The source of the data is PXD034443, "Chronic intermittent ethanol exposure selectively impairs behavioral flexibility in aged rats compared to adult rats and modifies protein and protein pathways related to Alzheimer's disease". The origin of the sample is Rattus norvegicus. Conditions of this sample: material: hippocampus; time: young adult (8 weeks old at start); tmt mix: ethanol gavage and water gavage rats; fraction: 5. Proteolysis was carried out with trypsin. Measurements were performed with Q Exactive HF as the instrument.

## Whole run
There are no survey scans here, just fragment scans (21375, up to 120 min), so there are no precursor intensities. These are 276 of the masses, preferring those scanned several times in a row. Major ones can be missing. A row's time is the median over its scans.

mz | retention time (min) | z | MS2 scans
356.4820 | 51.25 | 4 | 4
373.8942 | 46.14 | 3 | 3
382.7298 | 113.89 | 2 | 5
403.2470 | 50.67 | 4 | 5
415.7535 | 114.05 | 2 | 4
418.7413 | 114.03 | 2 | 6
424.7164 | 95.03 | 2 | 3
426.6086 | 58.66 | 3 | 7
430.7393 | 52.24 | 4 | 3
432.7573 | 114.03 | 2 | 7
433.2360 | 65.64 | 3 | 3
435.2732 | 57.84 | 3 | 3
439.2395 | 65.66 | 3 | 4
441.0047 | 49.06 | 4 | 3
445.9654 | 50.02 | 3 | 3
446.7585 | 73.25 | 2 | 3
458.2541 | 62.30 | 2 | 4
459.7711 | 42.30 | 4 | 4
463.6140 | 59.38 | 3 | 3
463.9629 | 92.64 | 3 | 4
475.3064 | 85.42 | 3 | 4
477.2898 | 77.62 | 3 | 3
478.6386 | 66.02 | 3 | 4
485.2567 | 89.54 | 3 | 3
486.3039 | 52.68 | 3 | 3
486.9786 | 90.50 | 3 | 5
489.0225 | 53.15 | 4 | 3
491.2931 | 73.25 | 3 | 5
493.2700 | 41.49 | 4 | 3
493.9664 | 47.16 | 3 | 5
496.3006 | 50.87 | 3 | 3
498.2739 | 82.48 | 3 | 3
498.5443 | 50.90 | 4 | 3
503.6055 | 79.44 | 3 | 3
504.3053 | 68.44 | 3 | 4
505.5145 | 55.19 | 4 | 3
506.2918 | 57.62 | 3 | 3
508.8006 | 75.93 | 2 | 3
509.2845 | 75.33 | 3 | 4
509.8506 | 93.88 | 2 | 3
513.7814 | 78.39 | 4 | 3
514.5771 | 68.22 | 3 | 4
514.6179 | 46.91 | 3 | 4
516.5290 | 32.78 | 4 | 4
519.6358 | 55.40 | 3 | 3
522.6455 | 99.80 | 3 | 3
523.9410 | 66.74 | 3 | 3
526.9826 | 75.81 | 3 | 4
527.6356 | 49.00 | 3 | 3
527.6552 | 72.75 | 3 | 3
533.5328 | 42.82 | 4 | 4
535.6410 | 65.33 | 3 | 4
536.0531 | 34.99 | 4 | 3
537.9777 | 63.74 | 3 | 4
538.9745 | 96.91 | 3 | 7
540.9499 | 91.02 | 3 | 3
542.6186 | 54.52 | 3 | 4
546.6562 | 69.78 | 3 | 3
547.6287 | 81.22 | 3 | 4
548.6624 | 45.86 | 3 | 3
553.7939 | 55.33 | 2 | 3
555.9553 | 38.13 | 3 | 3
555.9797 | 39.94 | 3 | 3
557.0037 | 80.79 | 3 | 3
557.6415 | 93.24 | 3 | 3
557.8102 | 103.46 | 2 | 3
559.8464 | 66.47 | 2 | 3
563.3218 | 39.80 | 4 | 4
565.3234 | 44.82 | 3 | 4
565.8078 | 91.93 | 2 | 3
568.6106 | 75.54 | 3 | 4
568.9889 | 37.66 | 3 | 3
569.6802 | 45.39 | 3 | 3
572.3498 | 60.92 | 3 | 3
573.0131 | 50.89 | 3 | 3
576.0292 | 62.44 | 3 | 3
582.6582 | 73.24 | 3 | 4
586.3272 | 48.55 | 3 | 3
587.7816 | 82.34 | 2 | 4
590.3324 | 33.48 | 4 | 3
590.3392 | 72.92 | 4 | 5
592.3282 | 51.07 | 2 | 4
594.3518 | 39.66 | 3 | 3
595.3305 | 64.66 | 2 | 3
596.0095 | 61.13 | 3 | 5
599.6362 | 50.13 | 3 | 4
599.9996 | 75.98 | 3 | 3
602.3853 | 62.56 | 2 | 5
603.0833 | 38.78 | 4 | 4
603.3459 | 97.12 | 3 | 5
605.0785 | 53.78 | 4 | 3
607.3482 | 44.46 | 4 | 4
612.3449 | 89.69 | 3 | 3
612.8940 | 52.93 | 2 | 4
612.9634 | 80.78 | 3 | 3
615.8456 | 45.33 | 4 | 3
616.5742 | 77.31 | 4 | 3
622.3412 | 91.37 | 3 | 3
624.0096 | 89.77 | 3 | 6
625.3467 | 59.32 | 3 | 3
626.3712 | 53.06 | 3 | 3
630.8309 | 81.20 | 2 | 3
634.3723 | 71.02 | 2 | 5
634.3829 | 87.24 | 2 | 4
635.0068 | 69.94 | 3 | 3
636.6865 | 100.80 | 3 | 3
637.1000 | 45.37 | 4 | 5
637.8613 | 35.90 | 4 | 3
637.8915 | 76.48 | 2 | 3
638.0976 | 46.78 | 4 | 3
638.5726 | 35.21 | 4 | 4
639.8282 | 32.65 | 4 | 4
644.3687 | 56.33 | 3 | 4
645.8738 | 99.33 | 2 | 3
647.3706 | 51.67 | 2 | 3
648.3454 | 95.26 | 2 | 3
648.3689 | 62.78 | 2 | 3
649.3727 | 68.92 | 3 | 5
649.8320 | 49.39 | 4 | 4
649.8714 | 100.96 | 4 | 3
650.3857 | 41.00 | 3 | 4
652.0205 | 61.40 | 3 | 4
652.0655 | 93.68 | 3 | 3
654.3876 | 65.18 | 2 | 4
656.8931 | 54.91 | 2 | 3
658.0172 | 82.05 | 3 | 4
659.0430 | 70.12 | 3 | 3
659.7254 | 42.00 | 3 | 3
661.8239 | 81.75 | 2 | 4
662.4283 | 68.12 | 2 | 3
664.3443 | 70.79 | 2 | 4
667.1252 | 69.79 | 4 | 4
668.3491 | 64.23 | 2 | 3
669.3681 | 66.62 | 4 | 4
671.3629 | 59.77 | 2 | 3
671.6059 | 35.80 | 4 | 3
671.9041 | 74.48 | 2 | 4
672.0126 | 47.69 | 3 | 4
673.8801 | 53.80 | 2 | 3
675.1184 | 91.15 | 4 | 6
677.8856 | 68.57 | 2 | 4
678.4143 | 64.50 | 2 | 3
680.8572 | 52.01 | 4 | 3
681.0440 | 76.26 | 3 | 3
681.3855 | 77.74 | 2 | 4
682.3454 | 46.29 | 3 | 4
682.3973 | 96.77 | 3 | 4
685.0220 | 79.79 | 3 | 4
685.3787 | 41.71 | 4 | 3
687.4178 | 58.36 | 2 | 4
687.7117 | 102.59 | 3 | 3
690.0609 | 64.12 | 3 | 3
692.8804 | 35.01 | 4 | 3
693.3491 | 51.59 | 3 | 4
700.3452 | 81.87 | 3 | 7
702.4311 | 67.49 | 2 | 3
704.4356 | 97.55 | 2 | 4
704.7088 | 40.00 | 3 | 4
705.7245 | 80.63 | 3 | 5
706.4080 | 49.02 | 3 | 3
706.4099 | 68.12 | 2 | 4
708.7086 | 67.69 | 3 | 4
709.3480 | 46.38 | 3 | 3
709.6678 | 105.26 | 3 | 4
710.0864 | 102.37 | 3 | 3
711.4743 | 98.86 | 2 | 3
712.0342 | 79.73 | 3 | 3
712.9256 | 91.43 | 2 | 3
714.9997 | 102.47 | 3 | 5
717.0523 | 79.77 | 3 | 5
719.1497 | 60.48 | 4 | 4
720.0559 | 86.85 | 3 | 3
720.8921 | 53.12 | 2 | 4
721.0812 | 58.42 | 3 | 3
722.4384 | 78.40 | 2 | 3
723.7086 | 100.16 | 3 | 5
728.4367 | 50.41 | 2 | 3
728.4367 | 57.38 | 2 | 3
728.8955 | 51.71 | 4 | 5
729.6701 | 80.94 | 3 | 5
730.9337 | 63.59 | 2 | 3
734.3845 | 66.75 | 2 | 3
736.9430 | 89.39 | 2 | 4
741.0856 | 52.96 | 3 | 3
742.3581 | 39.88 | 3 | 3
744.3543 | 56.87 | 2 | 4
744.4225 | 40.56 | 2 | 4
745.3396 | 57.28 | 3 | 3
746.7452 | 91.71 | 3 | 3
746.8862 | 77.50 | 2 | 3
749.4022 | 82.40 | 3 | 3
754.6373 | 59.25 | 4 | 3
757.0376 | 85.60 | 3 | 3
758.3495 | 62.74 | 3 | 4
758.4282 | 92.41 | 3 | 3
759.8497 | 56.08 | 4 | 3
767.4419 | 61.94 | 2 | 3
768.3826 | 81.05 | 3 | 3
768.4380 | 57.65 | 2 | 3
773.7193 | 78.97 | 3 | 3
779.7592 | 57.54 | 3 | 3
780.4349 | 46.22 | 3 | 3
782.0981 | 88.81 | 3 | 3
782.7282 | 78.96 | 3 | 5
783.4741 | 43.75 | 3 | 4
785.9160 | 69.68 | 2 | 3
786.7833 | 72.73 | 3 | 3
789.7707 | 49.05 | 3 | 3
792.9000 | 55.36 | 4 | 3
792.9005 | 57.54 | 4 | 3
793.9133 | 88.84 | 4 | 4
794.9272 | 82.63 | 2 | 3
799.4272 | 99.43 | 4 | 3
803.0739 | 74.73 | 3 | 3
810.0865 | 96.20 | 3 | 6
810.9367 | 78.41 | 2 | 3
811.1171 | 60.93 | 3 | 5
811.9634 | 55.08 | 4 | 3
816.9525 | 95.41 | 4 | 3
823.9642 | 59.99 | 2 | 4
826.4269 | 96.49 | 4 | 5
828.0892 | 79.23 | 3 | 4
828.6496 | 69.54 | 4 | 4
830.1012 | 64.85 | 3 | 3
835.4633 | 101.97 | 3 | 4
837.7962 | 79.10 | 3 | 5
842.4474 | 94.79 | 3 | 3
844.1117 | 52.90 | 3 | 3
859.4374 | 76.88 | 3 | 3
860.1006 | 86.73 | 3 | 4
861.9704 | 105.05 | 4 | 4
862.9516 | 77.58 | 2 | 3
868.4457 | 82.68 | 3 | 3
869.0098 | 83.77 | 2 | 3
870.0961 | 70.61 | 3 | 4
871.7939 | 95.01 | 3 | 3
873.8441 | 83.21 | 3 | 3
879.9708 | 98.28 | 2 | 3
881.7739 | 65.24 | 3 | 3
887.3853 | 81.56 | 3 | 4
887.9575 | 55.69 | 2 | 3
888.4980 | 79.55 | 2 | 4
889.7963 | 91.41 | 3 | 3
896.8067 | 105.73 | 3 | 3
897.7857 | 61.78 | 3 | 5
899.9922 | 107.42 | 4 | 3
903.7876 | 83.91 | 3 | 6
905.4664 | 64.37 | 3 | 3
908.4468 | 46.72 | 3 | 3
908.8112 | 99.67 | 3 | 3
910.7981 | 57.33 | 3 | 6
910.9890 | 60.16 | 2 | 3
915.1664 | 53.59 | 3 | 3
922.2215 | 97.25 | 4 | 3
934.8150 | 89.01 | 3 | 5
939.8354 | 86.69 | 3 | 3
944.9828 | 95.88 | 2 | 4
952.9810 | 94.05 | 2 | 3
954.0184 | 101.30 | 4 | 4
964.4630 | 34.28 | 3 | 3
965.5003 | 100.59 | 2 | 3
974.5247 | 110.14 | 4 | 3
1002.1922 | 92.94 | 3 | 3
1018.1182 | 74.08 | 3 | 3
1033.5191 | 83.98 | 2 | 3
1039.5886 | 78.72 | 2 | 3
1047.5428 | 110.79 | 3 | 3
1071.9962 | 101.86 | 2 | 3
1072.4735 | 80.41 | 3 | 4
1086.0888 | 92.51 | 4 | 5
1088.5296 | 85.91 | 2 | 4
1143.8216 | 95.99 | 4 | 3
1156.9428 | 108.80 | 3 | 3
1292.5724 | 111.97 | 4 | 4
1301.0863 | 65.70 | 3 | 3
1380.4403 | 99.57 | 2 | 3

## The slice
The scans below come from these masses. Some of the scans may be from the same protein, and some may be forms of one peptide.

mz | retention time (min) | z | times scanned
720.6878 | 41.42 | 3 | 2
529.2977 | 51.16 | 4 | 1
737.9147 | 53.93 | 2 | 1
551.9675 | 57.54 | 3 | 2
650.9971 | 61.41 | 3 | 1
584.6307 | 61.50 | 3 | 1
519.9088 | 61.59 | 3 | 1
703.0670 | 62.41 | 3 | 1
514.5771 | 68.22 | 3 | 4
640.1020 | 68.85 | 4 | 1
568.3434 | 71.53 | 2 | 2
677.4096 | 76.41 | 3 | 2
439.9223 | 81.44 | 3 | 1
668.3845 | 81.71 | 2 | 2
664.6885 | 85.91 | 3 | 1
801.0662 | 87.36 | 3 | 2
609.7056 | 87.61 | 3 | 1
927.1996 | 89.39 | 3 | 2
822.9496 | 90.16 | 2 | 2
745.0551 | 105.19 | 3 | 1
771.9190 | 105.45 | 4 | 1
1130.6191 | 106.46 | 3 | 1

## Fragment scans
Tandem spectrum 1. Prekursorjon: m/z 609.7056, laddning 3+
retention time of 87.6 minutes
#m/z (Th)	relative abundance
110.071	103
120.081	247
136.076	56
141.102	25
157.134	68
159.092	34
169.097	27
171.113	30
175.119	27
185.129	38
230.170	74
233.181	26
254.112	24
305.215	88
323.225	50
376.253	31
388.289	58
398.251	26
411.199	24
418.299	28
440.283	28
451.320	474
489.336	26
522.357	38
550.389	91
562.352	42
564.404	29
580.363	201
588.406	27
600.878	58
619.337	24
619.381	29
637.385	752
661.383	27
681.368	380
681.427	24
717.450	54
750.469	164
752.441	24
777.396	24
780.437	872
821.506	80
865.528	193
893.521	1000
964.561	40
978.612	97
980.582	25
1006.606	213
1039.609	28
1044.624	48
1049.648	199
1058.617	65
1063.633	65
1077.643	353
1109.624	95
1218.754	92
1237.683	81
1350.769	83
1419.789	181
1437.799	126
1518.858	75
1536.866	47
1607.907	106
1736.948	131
Proposed peptides:
* AGLRPADVILAIGEK(+304.21) (confidence 99%)
From: Serine protease HTRA2, mitochondrial (Htra2, F7FLZ6)
What each peak is: y1 (451.320), y2 (580.363), y3 (637.385), y4 (750.469), y5 (821.506), b4 (398.251), b7 (681.368), b8 (780.437), b9 (893.521), b10 (1006.606), b11 (1077.643), y2-H2O (562.352), a8 (752.441), a9 (865.528), a10 (978.612), a11 (1049.648), internal-PA-CO (141.102), internal-LA-CO (157.134), internal-PA (169.097), internal-GL (171.113), internal-LA (185.129), intact tag (305.215)

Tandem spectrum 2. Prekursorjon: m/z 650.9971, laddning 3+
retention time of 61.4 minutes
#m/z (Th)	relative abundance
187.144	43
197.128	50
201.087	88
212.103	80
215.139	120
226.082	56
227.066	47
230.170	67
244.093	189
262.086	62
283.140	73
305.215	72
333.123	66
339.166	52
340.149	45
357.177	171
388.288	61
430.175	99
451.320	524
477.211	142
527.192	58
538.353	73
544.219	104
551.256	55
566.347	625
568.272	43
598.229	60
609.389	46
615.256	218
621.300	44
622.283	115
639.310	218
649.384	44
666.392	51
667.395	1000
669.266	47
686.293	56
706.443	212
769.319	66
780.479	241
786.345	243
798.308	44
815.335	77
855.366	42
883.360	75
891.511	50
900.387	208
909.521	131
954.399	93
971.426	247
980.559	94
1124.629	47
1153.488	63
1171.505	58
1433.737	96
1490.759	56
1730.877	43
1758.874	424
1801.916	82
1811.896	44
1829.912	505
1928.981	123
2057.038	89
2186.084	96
Proposed peptides:
* QDLPNAM(+15.99)NAAEITDK(+304.21) (confidence 99%)
From: ADP-ribosylation factor 1 (Arf1, P84079) (or a close relative)
What each peak is: y1 (451.320), y2 (566.347), y3 (667.395), y4 (780.479), y5 (909.521), y6 (980.559), b2 (244.093), b3 (357.177), b5 (568.272), b6 (639.310), b7 (786.345), b8 (900.387), b9 (971.426), b11 (1171.505), y3-H2O (649.384), y5-H2O (891.511), b2-H2O (226.082), b2-NH3 (227.066), b3-H2O (339.166), b3-NH3 (340.149), b6-H2O (621.300), b6-NH3 (622.283), b7-NH3 (769.319), b8-NH3 (883.360), b9-NH3 (954.399), b11-H2O (1153.488), internal-IT-CO (187.144), internal-IT-H2O (197.128), internal-AE (201.087), internal-PN (212.103), internal-IT (215.139), internal-M(+15.99)N (262.086), internal-PNA (283.140), internal-NAM(+15.99) (333.123), internal-PNAM(+15.99) (430.175), internal-PNAM(+15.99)N (544.219), internal-PNAM(+15.99)NA (615.256), intact tag (305.215)

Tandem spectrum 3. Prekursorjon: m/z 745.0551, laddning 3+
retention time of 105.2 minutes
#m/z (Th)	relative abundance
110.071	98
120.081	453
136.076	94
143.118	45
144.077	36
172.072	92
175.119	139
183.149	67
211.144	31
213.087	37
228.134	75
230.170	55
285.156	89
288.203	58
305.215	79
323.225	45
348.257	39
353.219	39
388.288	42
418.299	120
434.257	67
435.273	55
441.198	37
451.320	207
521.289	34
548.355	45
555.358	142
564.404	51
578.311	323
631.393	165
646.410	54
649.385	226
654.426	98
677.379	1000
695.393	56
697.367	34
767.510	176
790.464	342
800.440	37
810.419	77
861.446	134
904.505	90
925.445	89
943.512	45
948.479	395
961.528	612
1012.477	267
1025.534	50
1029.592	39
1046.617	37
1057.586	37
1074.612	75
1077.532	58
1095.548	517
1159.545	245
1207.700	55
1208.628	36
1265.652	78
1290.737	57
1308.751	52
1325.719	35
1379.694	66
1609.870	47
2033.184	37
Proposed peptides:
* (+304.21)-ESGVINGLFSDDM(+15.99)LFLR (confidence 99%)
From: WD repeat domain 47 (Wdr47, G3V9M3)
What each peak is: y1 (175.119), y2 (288.203), y3 (435.273), y4 (548.355), y5 (695.393), y6 (810.419), y7 (925.445), y8 (1012.477), y9 (1159.545), b1 (434.257), b2 (521.289), b3 (578.311), b4 (677.379), b5 (790.464), b6 (904.505), b7 (961.528), b8 (1074.612), y5-CH4SO (631.393), y7-CH4SO (861.446), y8-CH4SO (948.479), y9-CH4SO (1095.548), y10-CH4SO (1208.628), y11-CH4SO (1265.652), y12-CH4SO (1379.694), b7-H2O (943.512), b8-NH3 (1057.586), a4 (649.385), a8 (1046.617), internal-NG-CO (144.077), internal-NG (172.072), internal-IN (228.134), internal-ING (285.156), immonium F (120.081), intact tag (305.215)

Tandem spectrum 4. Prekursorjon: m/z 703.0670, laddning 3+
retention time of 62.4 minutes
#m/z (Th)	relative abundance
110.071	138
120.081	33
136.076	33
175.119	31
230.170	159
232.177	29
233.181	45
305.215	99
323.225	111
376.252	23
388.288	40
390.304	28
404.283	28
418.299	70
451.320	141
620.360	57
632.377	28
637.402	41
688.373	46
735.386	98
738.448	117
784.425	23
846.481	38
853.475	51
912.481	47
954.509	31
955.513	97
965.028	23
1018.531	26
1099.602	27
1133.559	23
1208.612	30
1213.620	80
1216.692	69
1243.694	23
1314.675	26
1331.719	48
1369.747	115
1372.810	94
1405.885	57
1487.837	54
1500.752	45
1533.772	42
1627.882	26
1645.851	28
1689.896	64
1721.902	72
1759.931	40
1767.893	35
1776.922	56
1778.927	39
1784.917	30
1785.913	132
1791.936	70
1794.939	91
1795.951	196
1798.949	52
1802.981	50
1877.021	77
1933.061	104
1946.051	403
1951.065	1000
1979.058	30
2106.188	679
Proposed peptides:
* (+304.21)-LSDDSK(+304.21)DTWK(+304.21) (confidence 99%)
From: Ubiquitin carboxyl-terminal hydrolase 8 (Usp8, D3ZN39)
What each peak is: y1 (451.320), y2 (637.402), y3 (738.448), y4 (853.475), y6 (1372.810), y7 (1487.837), y9 (1689.896), b1 (418.299), b3 (620.360), b4 (735.386), b7 (1369.747), a1 (390.304), intact tag (305.215)

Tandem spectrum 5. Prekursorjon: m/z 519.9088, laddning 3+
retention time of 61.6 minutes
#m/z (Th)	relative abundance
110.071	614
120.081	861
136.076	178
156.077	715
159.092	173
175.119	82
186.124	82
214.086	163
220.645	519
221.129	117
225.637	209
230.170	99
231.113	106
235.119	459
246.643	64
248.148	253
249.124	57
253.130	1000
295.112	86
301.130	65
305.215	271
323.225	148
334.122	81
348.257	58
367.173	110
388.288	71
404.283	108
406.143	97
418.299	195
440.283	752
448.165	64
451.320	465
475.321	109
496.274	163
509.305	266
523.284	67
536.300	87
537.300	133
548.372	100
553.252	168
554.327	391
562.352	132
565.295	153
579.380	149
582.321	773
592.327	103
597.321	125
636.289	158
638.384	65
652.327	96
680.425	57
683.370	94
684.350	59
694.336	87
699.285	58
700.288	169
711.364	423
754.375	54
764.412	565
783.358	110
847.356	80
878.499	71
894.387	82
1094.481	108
Proposed peptides:
* (+304.21)-NYEFM(+15.99)WNPH (confidence 99%)
From: Creatine kinase B-type (Ckb, P07335)
What each peak is: y1 (156.077), y2 (253.130), y3 (367.173), y4 (553.252), y5 (700.288), y6 (847.356), b2 (582.321), b3 (711.364), y2-H2O (235.119), y5-CH4SO (636.289), y6-CH4SO (783.358), b2-NH3 (565.295), b3-NH3 (694.336), a2 (554.327), a3 (683.370), internal-FM(+15.99) (295.112), internal-WN (301.130), internal-M(+15.99)W (334.122), internal-M(+15.99)WN (448.165), immonium H (110.071), immonium F (120.081), immonium Y (136.076), immonium W (159.092), intact tag (305.215)

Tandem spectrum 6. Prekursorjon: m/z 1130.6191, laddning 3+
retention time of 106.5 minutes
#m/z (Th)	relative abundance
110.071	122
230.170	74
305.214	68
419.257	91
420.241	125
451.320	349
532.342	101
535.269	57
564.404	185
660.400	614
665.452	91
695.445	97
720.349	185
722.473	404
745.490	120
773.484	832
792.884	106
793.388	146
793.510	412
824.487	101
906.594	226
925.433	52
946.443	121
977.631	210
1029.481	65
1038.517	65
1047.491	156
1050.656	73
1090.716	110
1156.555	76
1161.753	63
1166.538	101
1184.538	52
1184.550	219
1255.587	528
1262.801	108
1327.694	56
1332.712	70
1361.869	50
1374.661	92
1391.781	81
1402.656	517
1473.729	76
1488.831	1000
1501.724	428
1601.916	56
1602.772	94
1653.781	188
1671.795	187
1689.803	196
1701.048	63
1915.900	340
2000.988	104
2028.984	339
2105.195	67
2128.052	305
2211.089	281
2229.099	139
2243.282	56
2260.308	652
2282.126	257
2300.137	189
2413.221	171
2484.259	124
Proposed peptides:
* (+304.21)-N(+0.98)DANPETHAFVTSPEIVTALAIAGTLK(+304.21) (confidence 98%)
From: Aconitate hydratase, mitochondrial (Aco2, Q9ER34)
What each peak is: y1 (451.320), y2 (564.404), y3 (665.452), y4 (722.473), y5 (793.510), y6 (906.594), y7 (977.631), y8 (1090.716), y9 (1161.753), y10 (1262.801), y11 (1361.869), y14 (1701.048), b1 (420.241), b2 (535.269), b4 (720.349), b6 (946.443), b7 (1047.491), b8 (1184.550), b9 (1255.587), b10 (1402.656), b11 (1501.724), b12 (1602.772), b13 (1689.803), b15 (1915.900), b16 (2028.984), b17 (2128.052), b18 (2229.099), b19 (2300.137), b20 (2413.221), b21 (2484.259), b7-H2O (1029.481), b8-H2O (1166.538), b12-H2O 2+ (792.884), b13-H2O (1671.795), b18-H2O (2211.089), b19-H2O (2282.126), a8 (1156.555), a10 (1374.661), a11 (1473.729), a16 (2000.988), immonium H (110.071), intact tag (305.214), b12-H2O 2+ M+1 (793.388)

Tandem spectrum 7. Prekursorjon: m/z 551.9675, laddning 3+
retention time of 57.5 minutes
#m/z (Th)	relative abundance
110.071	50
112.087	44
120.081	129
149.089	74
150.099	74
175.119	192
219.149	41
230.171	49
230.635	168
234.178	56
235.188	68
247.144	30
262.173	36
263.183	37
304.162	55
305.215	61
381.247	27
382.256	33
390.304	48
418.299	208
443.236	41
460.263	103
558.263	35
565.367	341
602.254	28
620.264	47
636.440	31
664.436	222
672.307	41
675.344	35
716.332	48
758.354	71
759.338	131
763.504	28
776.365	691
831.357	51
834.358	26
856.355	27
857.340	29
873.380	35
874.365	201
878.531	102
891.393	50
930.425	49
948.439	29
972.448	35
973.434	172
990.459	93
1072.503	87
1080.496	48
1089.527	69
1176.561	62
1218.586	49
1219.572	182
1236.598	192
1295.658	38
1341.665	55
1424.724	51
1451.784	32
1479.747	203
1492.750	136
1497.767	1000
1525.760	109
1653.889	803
Proposed peptides:
* (+304.21)-IFVVDSNDRER (confidence 99%)
From: ADP-ribosylation factor 1 (Arf1, P84079) (or a close relative)
What each peak is: y1 (175.119), y2 (304.162), y3 (460.263), y3 2+ (230.635), y6 (776.365), y7 (891.393), y8 (990.459), y9 (1089.527), y10 (1236.598), b1 (418.299), b2 (565.367), b3 (664.436), b4 (763.504), b5 (878.531), y3-NH3 (443.236), y4-NH3 (558.263), y5-NH3 (672.307), y6-H2O (758.354), y6-NH3 (759.338), y7-H2O (873.380), y7-NH3 (874.365), y8-H2O (972.448), y8-NH3 (973.434), y9-NH3 (1072.503), y10-H2O (1218.586), y10-NH3 (1219.572), a1 (390.304), a3 (636.440), precursor (1653.889), internal-FV-CO (219.149), internal-FV (247.144), immonium R-NH3 (112.087), immonium F (120.081), intact tag (305.215)

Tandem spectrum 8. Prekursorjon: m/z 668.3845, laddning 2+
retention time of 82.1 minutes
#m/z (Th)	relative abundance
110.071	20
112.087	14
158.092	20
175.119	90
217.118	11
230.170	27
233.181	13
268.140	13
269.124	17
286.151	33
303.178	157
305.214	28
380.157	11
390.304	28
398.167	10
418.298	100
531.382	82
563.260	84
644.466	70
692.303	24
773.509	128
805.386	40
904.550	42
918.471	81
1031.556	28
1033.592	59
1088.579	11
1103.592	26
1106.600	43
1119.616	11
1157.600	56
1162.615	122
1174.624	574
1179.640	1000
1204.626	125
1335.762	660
Proposed peptides:
* (+304.21)-LLIEMEQR (confidence 99%)
From: Creatine kinase B-type (Ckb, P07335)
What each peak is: y1 (175.119), y2 (303.178), y4 (563.260), y5 (692.303), y6 (805.386), y7 (918.471), b1 (418.298), b2 (531.382), b3 (644.466), b4 (773.509), b5 (904.550), b6 (1033.592), y1-NH3 (158.092), y2-NH3 (286.151), a1 (390.304), precursor (1335.762), immonium R-NH3 (112.087), intact tag (305.214)

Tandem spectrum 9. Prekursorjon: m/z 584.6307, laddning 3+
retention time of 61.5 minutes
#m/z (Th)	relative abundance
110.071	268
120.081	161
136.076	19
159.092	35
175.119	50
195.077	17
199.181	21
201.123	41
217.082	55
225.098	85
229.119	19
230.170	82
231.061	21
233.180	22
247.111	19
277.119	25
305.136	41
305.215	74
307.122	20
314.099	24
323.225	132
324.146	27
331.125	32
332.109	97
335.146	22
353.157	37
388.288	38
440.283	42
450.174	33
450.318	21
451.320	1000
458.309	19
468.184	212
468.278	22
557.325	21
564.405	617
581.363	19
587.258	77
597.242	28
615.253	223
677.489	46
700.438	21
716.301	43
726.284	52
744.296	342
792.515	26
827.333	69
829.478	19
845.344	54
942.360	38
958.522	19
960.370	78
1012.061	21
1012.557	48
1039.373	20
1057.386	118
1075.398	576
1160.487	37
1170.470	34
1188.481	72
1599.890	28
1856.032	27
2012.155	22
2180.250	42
Proposed peptides:
* HSQDFETDDLLK(+304.21) (confidence 99%)
From: Ras-specific guanine nucleotide-releasing factor 1 (Rasgrf1, P28818)
What each peak is: y1 (451.320), y2 (564.405), y3 (677.489), y4 (792.515), b2 (225.098), b3 (353.157), b4 (468.184), b5 (615.253), b6 (744.296), b7 (845.344), b8 (960.370), b9 (1075.398), b10 (1188.481), b3-H2O (335.146), b4-H2O (450.174), b5-H2O (597.242), b6-H2O (726.284), b7-H2O (827.333), b8-H2O (942.360), b9-H2O (1057.386), b10-H2O (1170.470), a5 (587.258), a6 (716.301), a10 (1160.487), internal-DL-CO (201.123), internal-TD (217.082), internal-DL (229.119), internal-DD (231.061), internal-FE (277.119), internal-TDD-H2O (314.099), internal-SQD (331.125), internal-TDD (332.109), immonium H (110.071), immonium F (120.081), intact tag (305.215)

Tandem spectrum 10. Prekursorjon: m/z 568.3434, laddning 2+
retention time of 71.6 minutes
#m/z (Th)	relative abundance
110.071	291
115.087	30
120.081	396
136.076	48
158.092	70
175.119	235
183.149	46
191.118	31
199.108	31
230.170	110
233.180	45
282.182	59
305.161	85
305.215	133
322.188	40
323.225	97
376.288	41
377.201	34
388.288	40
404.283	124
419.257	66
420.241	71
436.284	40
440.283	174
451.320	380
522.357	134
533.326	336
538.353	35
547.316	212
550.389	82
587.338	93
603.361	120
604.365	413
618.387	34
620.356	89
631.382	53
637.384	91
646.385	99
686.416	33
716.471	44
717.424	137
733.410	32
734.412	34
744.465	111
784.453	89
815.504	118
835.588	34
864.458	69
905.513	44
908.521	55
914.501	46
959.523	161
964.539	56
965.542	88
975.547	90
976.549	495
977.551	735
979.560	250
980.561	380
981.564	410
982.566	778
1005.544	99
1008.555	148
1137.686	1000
Proposed peptides:
* (+304.21)-VEPLAFR (confidence 85%)
From: Beta-hexosaminidase subunit alpha (Hexa, Q641X3)
What each peak is: y1 (175.119), y2 (322.188), y5 (603.361), b1 (404.283), b2 (533.326), y1-NH3 (158.092), y2-NH3 (305.161), a1 (376.288), immonium F (120.081), intact tag (305.215)

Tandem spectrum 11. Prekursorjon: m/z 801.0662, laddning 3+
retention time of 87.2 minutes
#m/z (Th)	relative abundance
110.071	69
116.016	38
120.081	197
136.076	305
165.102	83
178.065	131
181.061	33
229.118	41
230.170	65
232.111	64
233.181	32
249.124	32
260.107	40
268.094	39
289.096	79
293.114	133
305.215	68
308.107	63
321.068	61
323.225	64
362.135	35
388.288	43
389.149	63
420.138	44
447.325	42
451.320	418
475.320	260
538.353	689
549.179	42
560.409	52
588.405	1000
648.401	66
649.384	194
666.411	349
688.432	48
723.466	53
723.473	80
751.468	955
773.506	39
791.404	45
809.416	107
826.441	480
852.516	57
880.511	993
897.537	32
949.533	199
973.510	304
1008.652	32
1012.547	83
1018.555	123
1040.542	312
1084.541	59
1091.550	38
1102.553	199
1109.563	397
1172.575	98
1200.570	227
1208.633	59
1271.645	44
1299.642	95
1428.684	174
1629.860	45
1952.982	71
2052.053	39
Proposed peptides:
* (+304.21)-GLLYEC(+57.02)C(+57.02)VEFC(+57.02)QSK(+304.21) (confidence 99%)
From: WD repeat domain 47 (Wdr47, G3V9M3)
What each peak is: y1 (451.320), y2 (538.353), y3 (666.411), y4 (826.441), y5 (973.510), y6 (1102.553), b2 (475.320), b3 (588.405), b4 (751.468), b5 (880.511), b6 (1040.542), b7 (1200.570), b8 (1299.642), b9 (1428.684), y3-H2O (648.401), y3-NH3 (649.384), y4-NH3 (809.416), y6-H2O (1084.541), a2 (447.325), a3 (560.409), a4 (723.473), a5 (852.516), a6 (1012.547), a7 (1172.575), a8 (1271.645), internal-VE (229.118), internal-C(+57.02)V-CO (232.111), internal-C(+57.02)V (260.107), internal-C(+57.02)Q (289.096), internal-YE (293.114), internal-FC(+57.02) (308.107), internal-C(+57.02)C(+57.02) (321.068), internal-C(+57.02)VE (389.149), internal-C(+57.02)C(+57.02)V (420.138), internal-EC(+57.02)C(+57.02)V (549.179), immonium F (120.081), immonium Y (136.076), intact tag (305.215)

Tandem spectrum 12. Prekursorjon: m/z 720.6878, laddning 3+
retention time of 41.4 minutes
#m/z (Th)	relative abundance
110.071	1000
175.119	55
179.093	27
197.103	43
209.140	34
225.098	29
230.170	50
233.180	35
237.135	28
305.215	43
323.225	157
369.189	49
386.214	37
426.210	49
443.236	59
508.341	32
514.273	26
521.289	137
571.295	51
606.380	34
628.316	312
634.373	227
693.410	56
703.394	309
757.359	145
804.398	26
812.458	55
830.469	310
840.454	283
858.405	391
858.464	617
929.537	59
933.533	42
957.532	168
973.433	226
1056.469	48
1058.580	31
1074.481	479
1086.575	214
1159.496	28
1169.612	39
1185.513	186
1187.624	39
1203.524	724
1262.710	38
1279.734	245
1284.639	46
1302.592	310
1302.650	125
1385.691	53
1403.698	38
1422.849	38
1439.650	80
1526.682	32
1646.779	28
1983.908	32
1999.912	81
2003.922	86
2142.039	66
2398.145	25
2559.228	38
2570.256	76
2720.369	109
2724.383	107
Proposed peptides:
* (+304.21)-SELSHVETDTEGGAGPGGR (confidence 99%)
From: Rho GTPase activating protein 23 (Arhgap23, F1M2D4)
What each peak is: y1 (175.119), y4 (386.214), y5 (443.236), y6 (514.273), y7 (571.295), y8 (628.316), y9 (757.359), y10 (858.405), y11 (973.433), y12 (1074.481), y13 (1203.524), y14 (1302.592), y15 (1439.650), y16 (1526.682), b2 (521.289), b3 (634.373), b5 (858.464), b6 (957.532), b7 (1086.575), b8 (1187.624), b9 (1302.650), b10 (1403.698), b13 (1646.779), y4-NH3 (369.189), y5-NH3 (426.210), y12-H2O (1056.469), y13-H2O (1185.513), b4-H2O (703.394), b5-H2O (840.454), b8-H2O (1169.612), b9-H2O (1284.639), b10-H2O (1385.691), a3 (606.380), a5 (830.469), a6 (929.537), a7 (1058.580), internal-SH-CO (197.103), internal-HV-CO (209.140), internal-SH (225.098), internal-HV (237.135), immonium H (110.071), intact tag (305.215)

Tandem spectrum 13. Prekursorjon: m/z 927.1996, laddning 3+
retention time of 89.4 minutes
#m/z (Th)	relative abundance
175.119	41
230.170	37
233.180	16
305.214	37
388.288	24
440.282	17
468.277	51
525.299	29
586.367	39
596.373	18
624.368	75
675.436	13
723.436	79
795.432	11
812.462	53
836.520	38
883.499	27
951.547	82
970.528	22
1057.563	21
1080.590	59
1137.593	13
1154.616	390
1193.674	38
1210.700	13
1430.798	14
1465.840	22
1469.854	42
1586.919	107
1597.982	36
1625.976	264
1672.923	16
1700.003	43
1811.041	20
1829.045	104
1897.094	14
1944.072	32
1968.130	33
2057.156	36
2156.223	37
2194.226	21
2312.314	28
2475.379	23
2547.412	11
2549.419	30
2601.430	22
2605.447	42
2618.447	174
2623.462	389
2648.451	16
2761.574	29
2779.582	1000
Proposed peptides:
* (+304.21)-YGVVLDEIK(+304.21)PSSAPELQAVR (confidence 99%)
From: Coatomer subunit epsilon (Cope, A6KA59)
What each peak is: y1 (175.119), y5 (586.367), y7 (812.462), y8 (883.499), y9 (970.528), y10 (1057.563), y11 (1154.616), y12 (1586.919), y13 (1700.003), y14 (1829.045), y15 (1944.072), y16 (2057.156), y17 (2156.223), y19 (2312.314), b1 (468.277), b2 (525.299), b3 (624.368), b4 (723.436), b5 (836.520), b6 (951.547), b7 (1080.590), b8 (1193.674), b9 (1625.976), b12 (1897.094), b13 (1968.130), b15 (2194.226), y7-NH3 (795.432), y11-NH3 (1137.593), y14-H2O (1811.041), a1 (440.282), a3 (596.373), a9 (1597.982), precursor (2779.582), internal-EIK(+304.21) (675.436), intact tag (305.214)

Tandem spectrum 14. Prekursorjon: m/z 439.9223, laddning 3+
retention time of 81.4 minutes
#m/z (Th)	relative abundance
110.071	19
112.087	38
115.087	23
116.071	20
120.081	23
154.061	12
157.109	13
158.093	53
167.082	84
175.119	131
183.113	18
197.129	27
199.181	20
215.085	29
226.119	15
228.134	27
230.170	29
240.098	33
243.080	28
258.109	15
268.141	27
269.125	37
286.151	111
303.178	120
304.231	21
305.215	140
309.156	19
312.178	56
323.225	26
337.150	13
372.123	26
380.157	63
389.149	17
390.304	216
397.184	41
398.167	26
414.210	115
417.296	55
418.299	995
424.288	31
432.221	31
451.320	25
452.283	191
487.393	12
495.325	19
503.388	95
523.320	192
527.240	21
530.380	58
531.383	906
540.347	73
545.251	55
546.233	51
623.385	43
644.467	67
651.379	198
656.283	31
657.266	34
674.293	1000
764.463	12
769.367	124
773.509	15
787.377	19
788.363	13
Against scan 8, this peptide measures about 18.01 Da lighter. Recurring here: that scan's b1, b2, b3, b4, y1 and y2. Moved by the same mass: that scan's y4 to 545.251, y5 to 674.293, y6 to 787.377.
Proposed peptides:
* (+304.21)-LLIEME(-18.01)QR (confidence 90%)
From: Creatine kinase B-type (Ckb, P07335)
What each peak is: y1 (175.119), y2 (303.178), y3 (414.210), y4 (545.251), y5 (674.293), y6 (787.377), b1 (418.299), b2 (531.383), b3 (644.467), b4 (773.509), y1-H2O (157.109), y1-NH3 (158.093), y2-NH3 (286.151), y3-NH3 (397.184), y4-H2O (527.240), y5-H2O (656.283), y5-NH3 (657.266), y6-H2O (769.367), a1 (390.304), a2 (503.388), internal-ME(-18.01)-CO (215.085), internal-E(-18.01)Q (240.098), internal-ME(-18.01) (243.080), internal-EME(-18.01) (372.123), immonium R-NH3 (112.087), intact tag (305.215)

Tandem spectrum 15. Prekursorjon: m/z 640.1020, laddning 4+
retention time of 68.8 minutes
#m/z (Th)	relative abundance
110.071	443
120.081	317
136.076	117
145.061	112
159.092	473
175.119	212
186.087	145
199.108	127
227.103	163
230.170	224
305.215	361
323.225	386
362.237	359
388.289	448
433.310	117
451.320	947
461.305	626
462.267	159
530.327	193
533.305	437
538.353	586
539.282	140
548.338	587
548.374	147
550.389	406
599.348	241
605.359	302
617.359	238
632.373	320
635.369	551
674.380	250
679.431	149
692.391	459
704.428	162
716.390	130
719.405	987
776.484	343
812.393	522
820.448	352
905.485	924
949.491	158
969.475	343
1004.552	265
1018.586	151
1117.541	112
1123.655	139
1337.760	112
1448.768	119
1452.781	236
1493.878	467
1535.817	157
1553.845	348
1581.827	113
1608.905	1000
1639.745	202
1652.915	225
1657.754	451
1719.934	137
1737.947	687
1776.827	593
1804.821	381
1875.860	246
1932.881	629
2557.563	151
Proposed peptides:
* (+304.21)-GVSSGQEN(+0.98)GK(+304.21)VWSVASTVR (confidence 98%)
From: Cell adhesion molecule 4 (Cadm4, Q1WIM1)
What each peak is: y1 (175.119), y4 (462.267), y5 (533.305), y6 (632.373), y7 (719.405), y8 (905.485), y9 (1004.552), y11 (1493.878), y12 (1608.905), y13 (1737.947), b1 (362.237), b2 (461.305), b3 (548.338), b4 (635.369), b5 (692.391), b6 (820.448), b7 (949.491), b10 (1553.845), b11 (1652.915), y13-H2O (1719.934), b3-H2O (530.327), b4-H2O (617.359), b5-H2O (674.380), a2 (433.310), internal-SG (145.061), internal-GQ (186.087), internal-N(+0.98)GK(+304.21) (605.359), internal-N(+0.98)GK(+304.21)V (704.428), immonium W (159.092), intact tag (305.215)

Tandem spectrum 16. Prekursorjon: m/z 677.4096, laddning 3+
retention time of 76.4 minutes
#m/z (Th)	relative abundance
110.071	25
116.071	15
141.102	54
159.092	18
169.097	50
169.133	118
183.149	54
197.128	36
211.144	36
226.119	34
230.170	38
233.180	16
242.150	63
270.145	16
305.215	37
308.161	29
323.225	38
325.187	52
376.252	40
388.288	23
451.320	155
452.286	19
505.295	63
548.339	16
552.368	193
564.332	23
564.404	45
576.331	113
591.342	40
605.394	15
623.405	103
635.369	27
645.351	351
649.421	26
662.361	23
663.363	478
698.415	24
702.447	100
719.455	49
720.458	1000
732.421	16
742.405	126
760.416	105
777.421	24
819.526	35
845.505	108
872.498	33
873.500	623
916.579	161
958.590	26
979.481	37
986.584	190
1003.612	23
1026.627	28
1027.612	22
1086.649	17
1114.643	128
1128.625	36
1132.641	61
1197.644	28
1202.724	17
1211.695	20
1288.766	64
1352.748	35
Proposed peptides:
* (+304.21)-AEASPIIQPVPATK(+304.21) (confidence 99%)
From: Ubiquitin carboxyl-terminal hydrolase 8 (Usp8, D3ZN39)
What each peak is: y1 (451.320), y2 (552.368), y3 (623.405), y4 (720.458), y5 (819.526), y6 (916.579), b1 (376.252), b2 (505.295), b3 (576.331), b4 (663.363), b5 (760.416), b6 (873.500), b7 (986.584), b8 (1114.643), b9 (1211.695), y3-H2O (605.394), y4-H2O (702.447), y7-H2O (1026.627), y7-NH3 (1027.612), b4-H2O (645.351), b5-H2O (742.405), a3 (548.339), a4 (635.369), a5 (732.421), a6 (845.505), a7 (958.590), a8 (1086.649), internal-PA-CO (141.102), internal-PA (169.097), internal-PV-CO (169.133), internal-PI-CO (183.149), internal-PV (197.128), internal-PI (211.144), internal-QP (226.119), internal-IQ (242.150), internal-PAT (270.145), internal-QPV (325.187), internal-PIIQ (452.286), intact tag (305.215)

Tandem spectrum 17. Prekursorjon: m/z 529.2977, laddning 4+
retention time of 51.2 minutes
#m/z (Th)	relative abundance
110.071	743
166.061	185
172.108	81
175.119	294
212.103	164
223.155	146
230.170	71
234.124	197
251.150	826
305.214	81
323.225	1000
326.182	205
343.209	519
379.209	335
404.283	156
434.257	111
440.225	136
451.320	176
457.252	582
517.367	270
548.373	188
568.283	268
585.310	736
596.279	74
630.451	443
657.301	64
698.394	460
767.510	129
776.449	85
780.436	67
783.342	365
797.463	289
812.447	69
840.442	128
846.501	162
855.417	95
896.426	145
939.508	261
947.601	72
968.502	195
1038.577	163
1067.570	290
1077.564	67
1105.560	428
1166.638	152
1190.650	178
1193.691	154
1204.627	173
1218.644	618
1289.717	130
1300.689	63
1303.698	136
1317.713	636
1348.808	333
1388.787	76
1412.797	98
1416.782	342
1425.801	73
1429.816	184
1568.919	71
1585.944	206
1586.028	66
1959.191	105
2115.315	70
Proposed peptides:
* (+304.21)-LHQYDGSIVVIQNPAR (confidence 99%)
From: Cell adhesion molecule 4 (Cadm4, Q1WIM1)
What each peak is: y1 (175.119), y3 (343.209), y3 2+ (172.108), y4 (457.252), y5 (585.310), y6 (698.394), y7 (797.463), b7 (1105.560), b8 (1218.644), b9 (1317.713), b10 (1416.782), y3-NH3 (326.182), y4-NH3 (440.225), y5-NH3 (568.283), y7-NH3 (780.436), b9-NH3 (1300.689), a7 (1077.564), a8 (1190.650), a9 (1289.717), a10 (1388.787), internal-NP (212.103), immonium H (110.071), intact tag (305.214)

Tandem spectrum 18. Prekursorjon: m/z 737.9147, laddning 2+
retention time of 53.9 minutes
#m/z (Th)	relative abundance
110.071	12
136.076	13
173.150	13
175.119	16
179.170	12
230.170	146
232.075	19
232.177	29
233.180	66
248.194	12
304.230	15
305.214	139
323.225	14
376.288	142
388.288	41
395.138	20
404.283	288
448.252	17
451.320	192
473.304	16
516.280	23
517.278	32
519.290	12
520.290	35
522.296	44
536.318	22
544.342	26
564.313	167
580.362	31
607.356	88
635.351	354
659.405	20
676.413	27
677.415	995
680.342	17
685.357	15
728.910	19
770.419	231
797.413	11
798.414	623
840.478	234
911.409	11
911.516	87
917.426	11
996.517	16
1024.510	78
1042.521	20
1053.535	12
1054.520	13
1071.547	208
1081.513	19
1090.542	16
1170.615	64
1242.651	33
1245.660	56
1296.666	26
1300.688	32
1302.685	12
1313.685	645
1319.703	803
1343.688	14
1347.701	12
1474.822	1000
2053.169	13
Proposed peptides:
* (+304.21)-VC(+57.02)AYPEK(+304.21) (confidence 99%)
From: WD repeat domain 47 (Wdr47, G3V9M3)
What each peak is: y1 (451.320), y2 (580.362), y3 (677.415), y4 (840.478), y5 (911.516), y6 (1071.547), b1 (404.283), b2 (564.313), b3 (635.351), b4 (798.414), b6 (1024.510), y3-H2O (659.405), y6-H2O (1053.535), y6-NH3 (1054.520), a1 (376.288), a2 (536.318), a3 (607.356), a4 (770.419), a6 (996.517), precursor-H2O 2+ (728.910), precursor (1474.822), internal-C(+57.02)A (232.075), internal-C(+57.02)AY (395.138), immonium Y (136.076), intact tag (305.214)

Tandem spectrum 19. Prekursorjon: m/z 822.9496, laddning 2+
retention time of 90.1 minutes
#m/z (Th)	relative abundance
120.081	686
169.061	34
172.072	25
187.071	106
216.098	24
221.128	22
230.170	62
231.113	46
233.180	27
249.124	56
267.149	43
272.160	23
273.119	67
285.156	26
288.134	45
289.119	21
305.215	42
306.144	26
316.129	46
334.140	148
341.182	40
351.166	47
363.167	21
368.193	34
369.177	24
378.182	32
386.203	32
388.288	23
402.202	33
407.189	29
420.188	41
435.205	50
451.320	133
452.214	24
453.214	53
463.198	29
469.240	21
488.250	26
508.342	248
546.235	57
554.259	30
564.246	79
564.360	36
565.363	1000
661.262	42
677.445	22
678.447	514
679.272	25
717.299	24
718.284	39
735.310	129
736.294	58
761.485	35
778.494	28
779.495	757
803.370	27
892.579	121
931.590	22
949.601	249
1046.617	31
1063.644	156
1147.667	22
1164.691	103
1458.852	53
Proposed peptides:
* EGFFTNGLTLGGK(+304.21) (confidence 99%)
From: Profilin-2 (Pfn2, Q9EPC6)
What each peak is: y1 (451.320), y2 (508.342), y3 (565.363), y4 (678.447), y5 (779.495), y6 (892.579), y7 (949.601), y8 (1063.644), y9 (1164.691), b2 (187.071), b3 (334.140), y5-H2O (761.485), y7-H2O (931.590), y8-NH3 (1046.617), y9-NH3 (1147.667), b2-H2O (169.061), b3-H2O (316.129), b4-H2O (463.198), b5-H2O (564.246), b6-NH3 (679.272), b7-H2O (735.310), b7-NH3 (736.294), a3 (306.144), internal-NG (172.072), internal-TN (216.098), internal-FT-CO (221.128), internal-FT-H2O (231.113), internal-FT (249.124), internal-GLT (272.160), internal-TNG (273.119), internal-NGL (285.156), internal-FTN (363.167), internal-TNGL (386.203), internal-FTNG (420.188), internal-GFFT (453.214), immonium F (120.081), intact tag (305.215)

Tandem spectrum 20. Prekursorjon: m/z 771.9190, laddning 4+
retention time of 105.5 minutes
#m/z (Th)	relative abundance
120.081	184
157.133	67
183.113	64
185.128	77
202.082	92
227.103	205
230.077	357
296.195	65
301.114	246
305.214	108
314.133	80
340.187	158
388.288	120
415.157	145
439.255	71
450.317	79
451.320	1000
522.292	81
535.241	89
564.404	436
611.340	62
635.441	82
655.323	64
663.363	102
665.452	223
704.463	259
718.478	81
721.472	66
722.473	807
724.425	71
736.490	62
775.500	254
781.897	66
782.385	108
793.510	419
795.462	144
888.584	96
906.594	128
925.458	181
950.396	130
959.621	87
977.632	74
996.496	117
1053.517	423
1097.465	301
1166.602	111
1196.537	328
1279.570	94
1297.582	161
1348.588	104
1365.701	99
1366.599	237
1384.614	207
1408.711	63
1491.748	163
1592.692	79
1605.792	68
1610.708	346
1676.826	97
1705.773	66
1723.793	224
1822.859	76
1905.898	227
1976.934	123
Relative to scan 6, the neutral mass is about 305.19 Da lighter. Shared peaks include scan 6's y1, y2, y3, y4, y5, y6 and y7. Moved by the same mass: scan 6's b2 to 230.077, b4 to 415.157, b9 to 950.396, b10 to 1097.465, b11 to 1196.537.
Proposed peptides:
* NDANPETHAFVTSPEIVTALAIAGTLK(+304.21) (confidence 99%)
From: Aconitate hydratase, mitochondrial (Aco2, Q9ER34)
What each peak is: y1 (451.320), y2 (564.404), y3 (665.452), y4 (722.473), y5 (793.510), y6 (906.594), y7 (977.632), b2 (230.077), b3 (301.114), b4 (415.157), b9 (950.396), b10 (1097.465), b11 (1196.537), b12 (1297.582), b13 (1384.614), b15 (1610.708), b16 (1723.793), b17 (1822.859), y4-H2O (704.463), y5-H2O (775.500), y6-H2O (888.584), y7-H2O (959.621), b12-H2O (1279.570), b13-H2O (1366.599), b15-H2O (1592.692), b16-H2O (1705.773), b18-H2O (1905.898), b19-H2O (1976.934), a2 (202.082), internal-AL-CO (157.133), internal-AL (185.128), internal-PE (227.103), internal-SPE (314.133), internal-PEI (340.187), internal-PEIV (439.255), internal-PEIVTA (611.340), immonium F (120.081), intact tag (305.214)

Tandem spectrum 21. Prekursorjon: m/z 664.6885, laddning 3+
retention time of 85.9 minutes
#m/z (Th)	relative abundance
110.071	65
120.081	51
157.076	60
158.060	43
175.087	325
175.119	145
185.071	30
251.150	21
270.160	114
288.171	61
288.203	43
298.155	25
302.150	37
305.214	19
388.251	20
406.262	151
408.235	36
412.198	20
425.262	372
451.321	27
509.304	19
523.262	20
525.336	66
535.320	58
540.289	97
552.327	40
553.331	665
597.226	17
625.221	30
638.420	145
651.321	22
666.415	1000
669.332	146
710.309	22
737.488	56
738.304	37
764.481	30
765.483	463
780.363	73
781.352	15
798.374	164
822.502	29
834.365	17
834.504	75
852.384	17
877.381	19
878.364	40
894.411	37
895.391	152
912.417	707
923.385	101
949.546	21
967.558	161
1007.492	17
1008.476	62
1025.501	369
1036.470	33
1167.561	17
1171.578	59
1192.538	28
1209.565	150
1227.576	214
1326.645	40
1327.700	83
Proposed peptides:
* (+304.21)-TFLVW(+15.99)INEEDHLR (confidence 90%)
From: Creatine kinase B-type (Ckb, P07335)
What each peak is: y1 (175.119), y2 (288.203), y3 (425.262), y4 (540.289), y5 (669.332), y6 (798.374), y7 (912.417), y8 (1025.501), y9 (1227.576), y10 (1326.645), b1 (406.262), b2 (553.331), b3 (666.415), b4 (765.483), b5 (967.558), y3-NH3 (408.235), y4-NH3 (523.262), y5-H2O (651.321), y6-H2O (780.363), y6-NH3 (781.352), y7-H2O (894.411), y7-NH3 (895.391), y8-H2O (1007.492), y8-NH3 (1008.476), y9-H2O (1209.565), b2-H2O (535.320), b5-H2O (949.546), a2 (525.336), a3 (638.420), a4 (737.488), internal-HL (251.150), internal-VW(+15.99) (302.150), immonium H (110.071), immonium F (120.081), intact tag (305.214)

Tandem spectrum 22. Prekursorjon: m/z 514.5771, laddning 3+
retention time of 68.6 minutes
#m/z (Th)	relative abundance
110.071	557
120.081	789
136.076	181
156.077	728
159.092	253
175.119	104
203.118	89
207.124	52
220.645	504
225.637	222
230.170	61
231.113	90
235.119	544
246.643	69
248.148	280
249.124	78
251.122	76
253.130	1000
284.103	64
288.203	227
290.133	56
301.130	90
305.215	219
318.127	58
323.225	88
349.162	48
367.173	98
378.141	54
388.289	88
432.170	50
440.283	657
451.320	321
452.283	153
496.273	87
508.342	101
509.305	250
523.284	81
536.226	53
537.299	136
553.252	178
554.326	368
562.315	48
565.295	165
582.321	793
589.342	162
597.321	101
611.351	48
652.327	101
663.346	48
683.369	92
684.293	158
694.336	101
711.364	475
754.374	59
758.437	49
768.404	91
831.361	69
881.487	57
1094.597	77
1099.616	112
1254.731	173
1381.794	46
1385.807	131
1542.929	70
Against scan 5, this peptide measures about 16.00 Da lighter. The peaks in common include that scan's b2, b3, y1, y2, y3 and y4. Moved by the same mass: that scan's y5 to 684.293, y6 to 831.361.
Proposed peptides:
* (+304.21)-NYEFMWNPH (confidence 99%)
From: Creatine kinase B-type (Ckb, P07335)
What each peak is: y1 (156.077), y2 (253.130), y3 (367.173), y4 (553.252), y5 (684.293), y6 (831.361), b2 (582.321), b3 (711.364), y2-H2O (235.119), y3-H2O (349.162), y4-NH3 (536.226), b2-NH3 (565.295), b3-NH3 (694.336), a2 (554.326), a3 (683.369), internal-MW-CO (290.133), internal-WN (301.130), internal-MW (318.127), internal-MWN (432.170), immonium H (110.071), immonium F (120.081), immonium Y (136.076), immonium W (159.092), intact tag (305.215)

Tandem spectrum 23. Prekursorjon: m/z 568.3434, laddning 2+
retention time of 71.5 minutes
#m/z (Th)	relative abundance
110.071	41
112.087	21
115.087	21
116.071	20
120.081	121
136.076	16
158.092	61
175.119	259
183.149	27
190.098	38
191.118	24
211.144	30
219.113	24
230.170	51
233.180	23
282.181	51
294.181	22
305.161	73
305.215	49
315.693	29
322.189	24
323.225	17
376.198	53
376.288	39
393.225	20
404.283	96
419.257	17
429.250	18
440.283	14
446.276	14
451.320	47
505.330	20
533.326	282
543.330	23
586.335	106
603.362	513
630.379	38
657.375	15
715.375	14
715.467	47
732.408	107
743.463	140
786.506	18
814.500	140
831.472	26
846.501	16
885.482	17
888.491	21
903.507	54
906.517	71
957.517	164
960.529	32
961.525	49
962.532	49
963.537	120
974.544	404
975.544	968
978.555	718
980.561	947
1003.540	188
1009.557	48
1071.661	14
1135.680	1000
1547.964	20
The same precursor as scan 10 and at about the same time. Recurring here: scan 10's b1, b2, y1, y2 and y5.
Proposed peptides:
* (+304.21)-VEPLAFR (confidence 99%)
From: Beta-hexosaminidase subunit alpha (Hexa, Q641X3)
What each peak is: y1 (175.119), y2 (322.189), y3 (393.225), y5 (603.362), y6 (732.408), b1 (404.283), b2 (533.326), b3 (630.379), b4 (743.463), b5 (814.500), y1-NH3 (158.092), y2-NH3 (305.161), y3-NH3 (376.198), y5-NH3 (586.335), y6-NH3 (715.375), a1 (376.288), a2 (505.330), a4 (715.467), a5 (786.506), precursor (1135.680), internal-PLA (282.181), internal-PLAF (429.250), immonium R-NH3 (112.087), immonium F (120.081), intact tag (305.215)

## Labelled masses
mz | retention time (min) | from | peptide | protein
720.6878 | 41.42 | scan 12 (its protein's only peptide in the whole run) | (+304.21)-SELSHVETDTEGGAGPGGR | Arhgap23 (rests on one peptide)
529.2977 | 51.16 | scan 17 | (+304.21)-LHQYDGSIVVIQNPAR | Cadm4
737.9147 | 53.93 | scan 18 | (+304.21)-VC(+57.02)AYPEK(+304.21) | Wdr47
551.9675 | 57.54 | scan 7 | (+304.21)-IFVVDSNDRER | Arf1 (or a close relative)
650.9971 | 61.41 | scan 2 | QDLPNAM(+15.99)NAAEITDK(+304.21) | Arf1 (or a close relative)
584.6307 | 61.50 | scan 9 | HSQDFETDDLLK(+304.21) | Rasgrf1
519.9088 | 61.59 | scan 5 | (+304.21)-NYEFM(+15.99)WNPH | Ckb
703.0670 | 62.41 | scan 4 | (+304.21)-LSDDSK(+304.21)DTWK(+304.21) | Usp8
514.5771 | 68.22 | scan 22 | (+304.21)-NYEFMWNPH | Ckb
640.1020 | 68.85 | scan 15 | (+304.21)-GVSSGQEN(+0.98)GK(+304.21)VWSVASTVR | Cadm4
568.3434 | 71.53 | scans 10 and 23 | (+304.21)-VEPLAFR | Hexa
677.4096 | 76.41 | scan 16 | (+304.21)-AEASPIIQPVPATK(+304.21) | Usp8
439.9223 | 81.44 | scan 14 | (+304.21)-LLIEME(-18.01)QR | Ckb
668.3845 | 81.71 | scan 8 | (+304.21)-LLIEMEQR | Ckb
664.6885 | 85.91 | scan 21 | (+304.21)-TFLVW(+15.99)INEEDHLR | Ckb
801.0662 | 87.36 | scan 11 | (+304.21)-GLLYEC(+57.02)C(+57.02)VEFC(+57.02)QSK(+304.21) | Wdr47
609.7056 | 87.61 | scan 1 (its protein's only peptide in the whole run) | AGLRPADVILAIGEK(+304.21) | Htra2 (rests on one peptide)
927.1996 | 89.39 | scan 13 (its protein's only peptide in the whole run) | (+304.21)-YGVVLDEIK(+304.21)PSSAPELQAVR | Cope (rests on one peptide)
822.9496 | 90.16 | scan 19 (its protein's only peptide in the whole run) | EGFFTNGLTLGGK(+304.21) | Pfn2 (rests on one peptide)
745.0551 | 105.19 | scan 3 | (+304.21)-ESGVINGLFSDDM(+15.99)LFLR | Wdr47
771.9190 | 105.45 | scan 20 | NDANPETHAFVTSPEIVTALAIAGTLK(+304.21) | Aco2
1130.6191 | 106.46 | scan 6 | (+304.21)-N(+0.98)DANPETHAFVTSPEIVTALAIAGTLK(+304.21) | Aco2

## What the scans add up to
- Scans 2 and 7: 2 peptides of ADP-ribosylation factor 1 (Arf1, P84079). These scans cover residues 89-99 and 128-142 of its 181 residues. Each could also come from a close relative.
- Scans 3, 11 and 18: 3 peptides of WD repeat domain 47 (Wdr47, G3V9M3). These scans cover residues 37-53, 208-221 and 641-647 of its 928 residues.
- Scans 4 and 16: 2 peptides of Ubiquitin carboxyl-terminal hydrolase 8 (Usp8, D3ZN39). These scans cover residues 239-248 and 389-402 of its 1081 residues.
- Scans 5, 8, 14, 21 and 22: 3 peptides of Creatine kinase B-type (Ckb, P07335). These scans cover residues 224-236, 268-276 and 359-366 of its 381 residues.
- Scans 15 and 17: 2 peptides of Cell adhesion molecule 4 (Cadm4, Q1WIM1). These scans cover residues 46-61 and 167-185 of its 388 residues.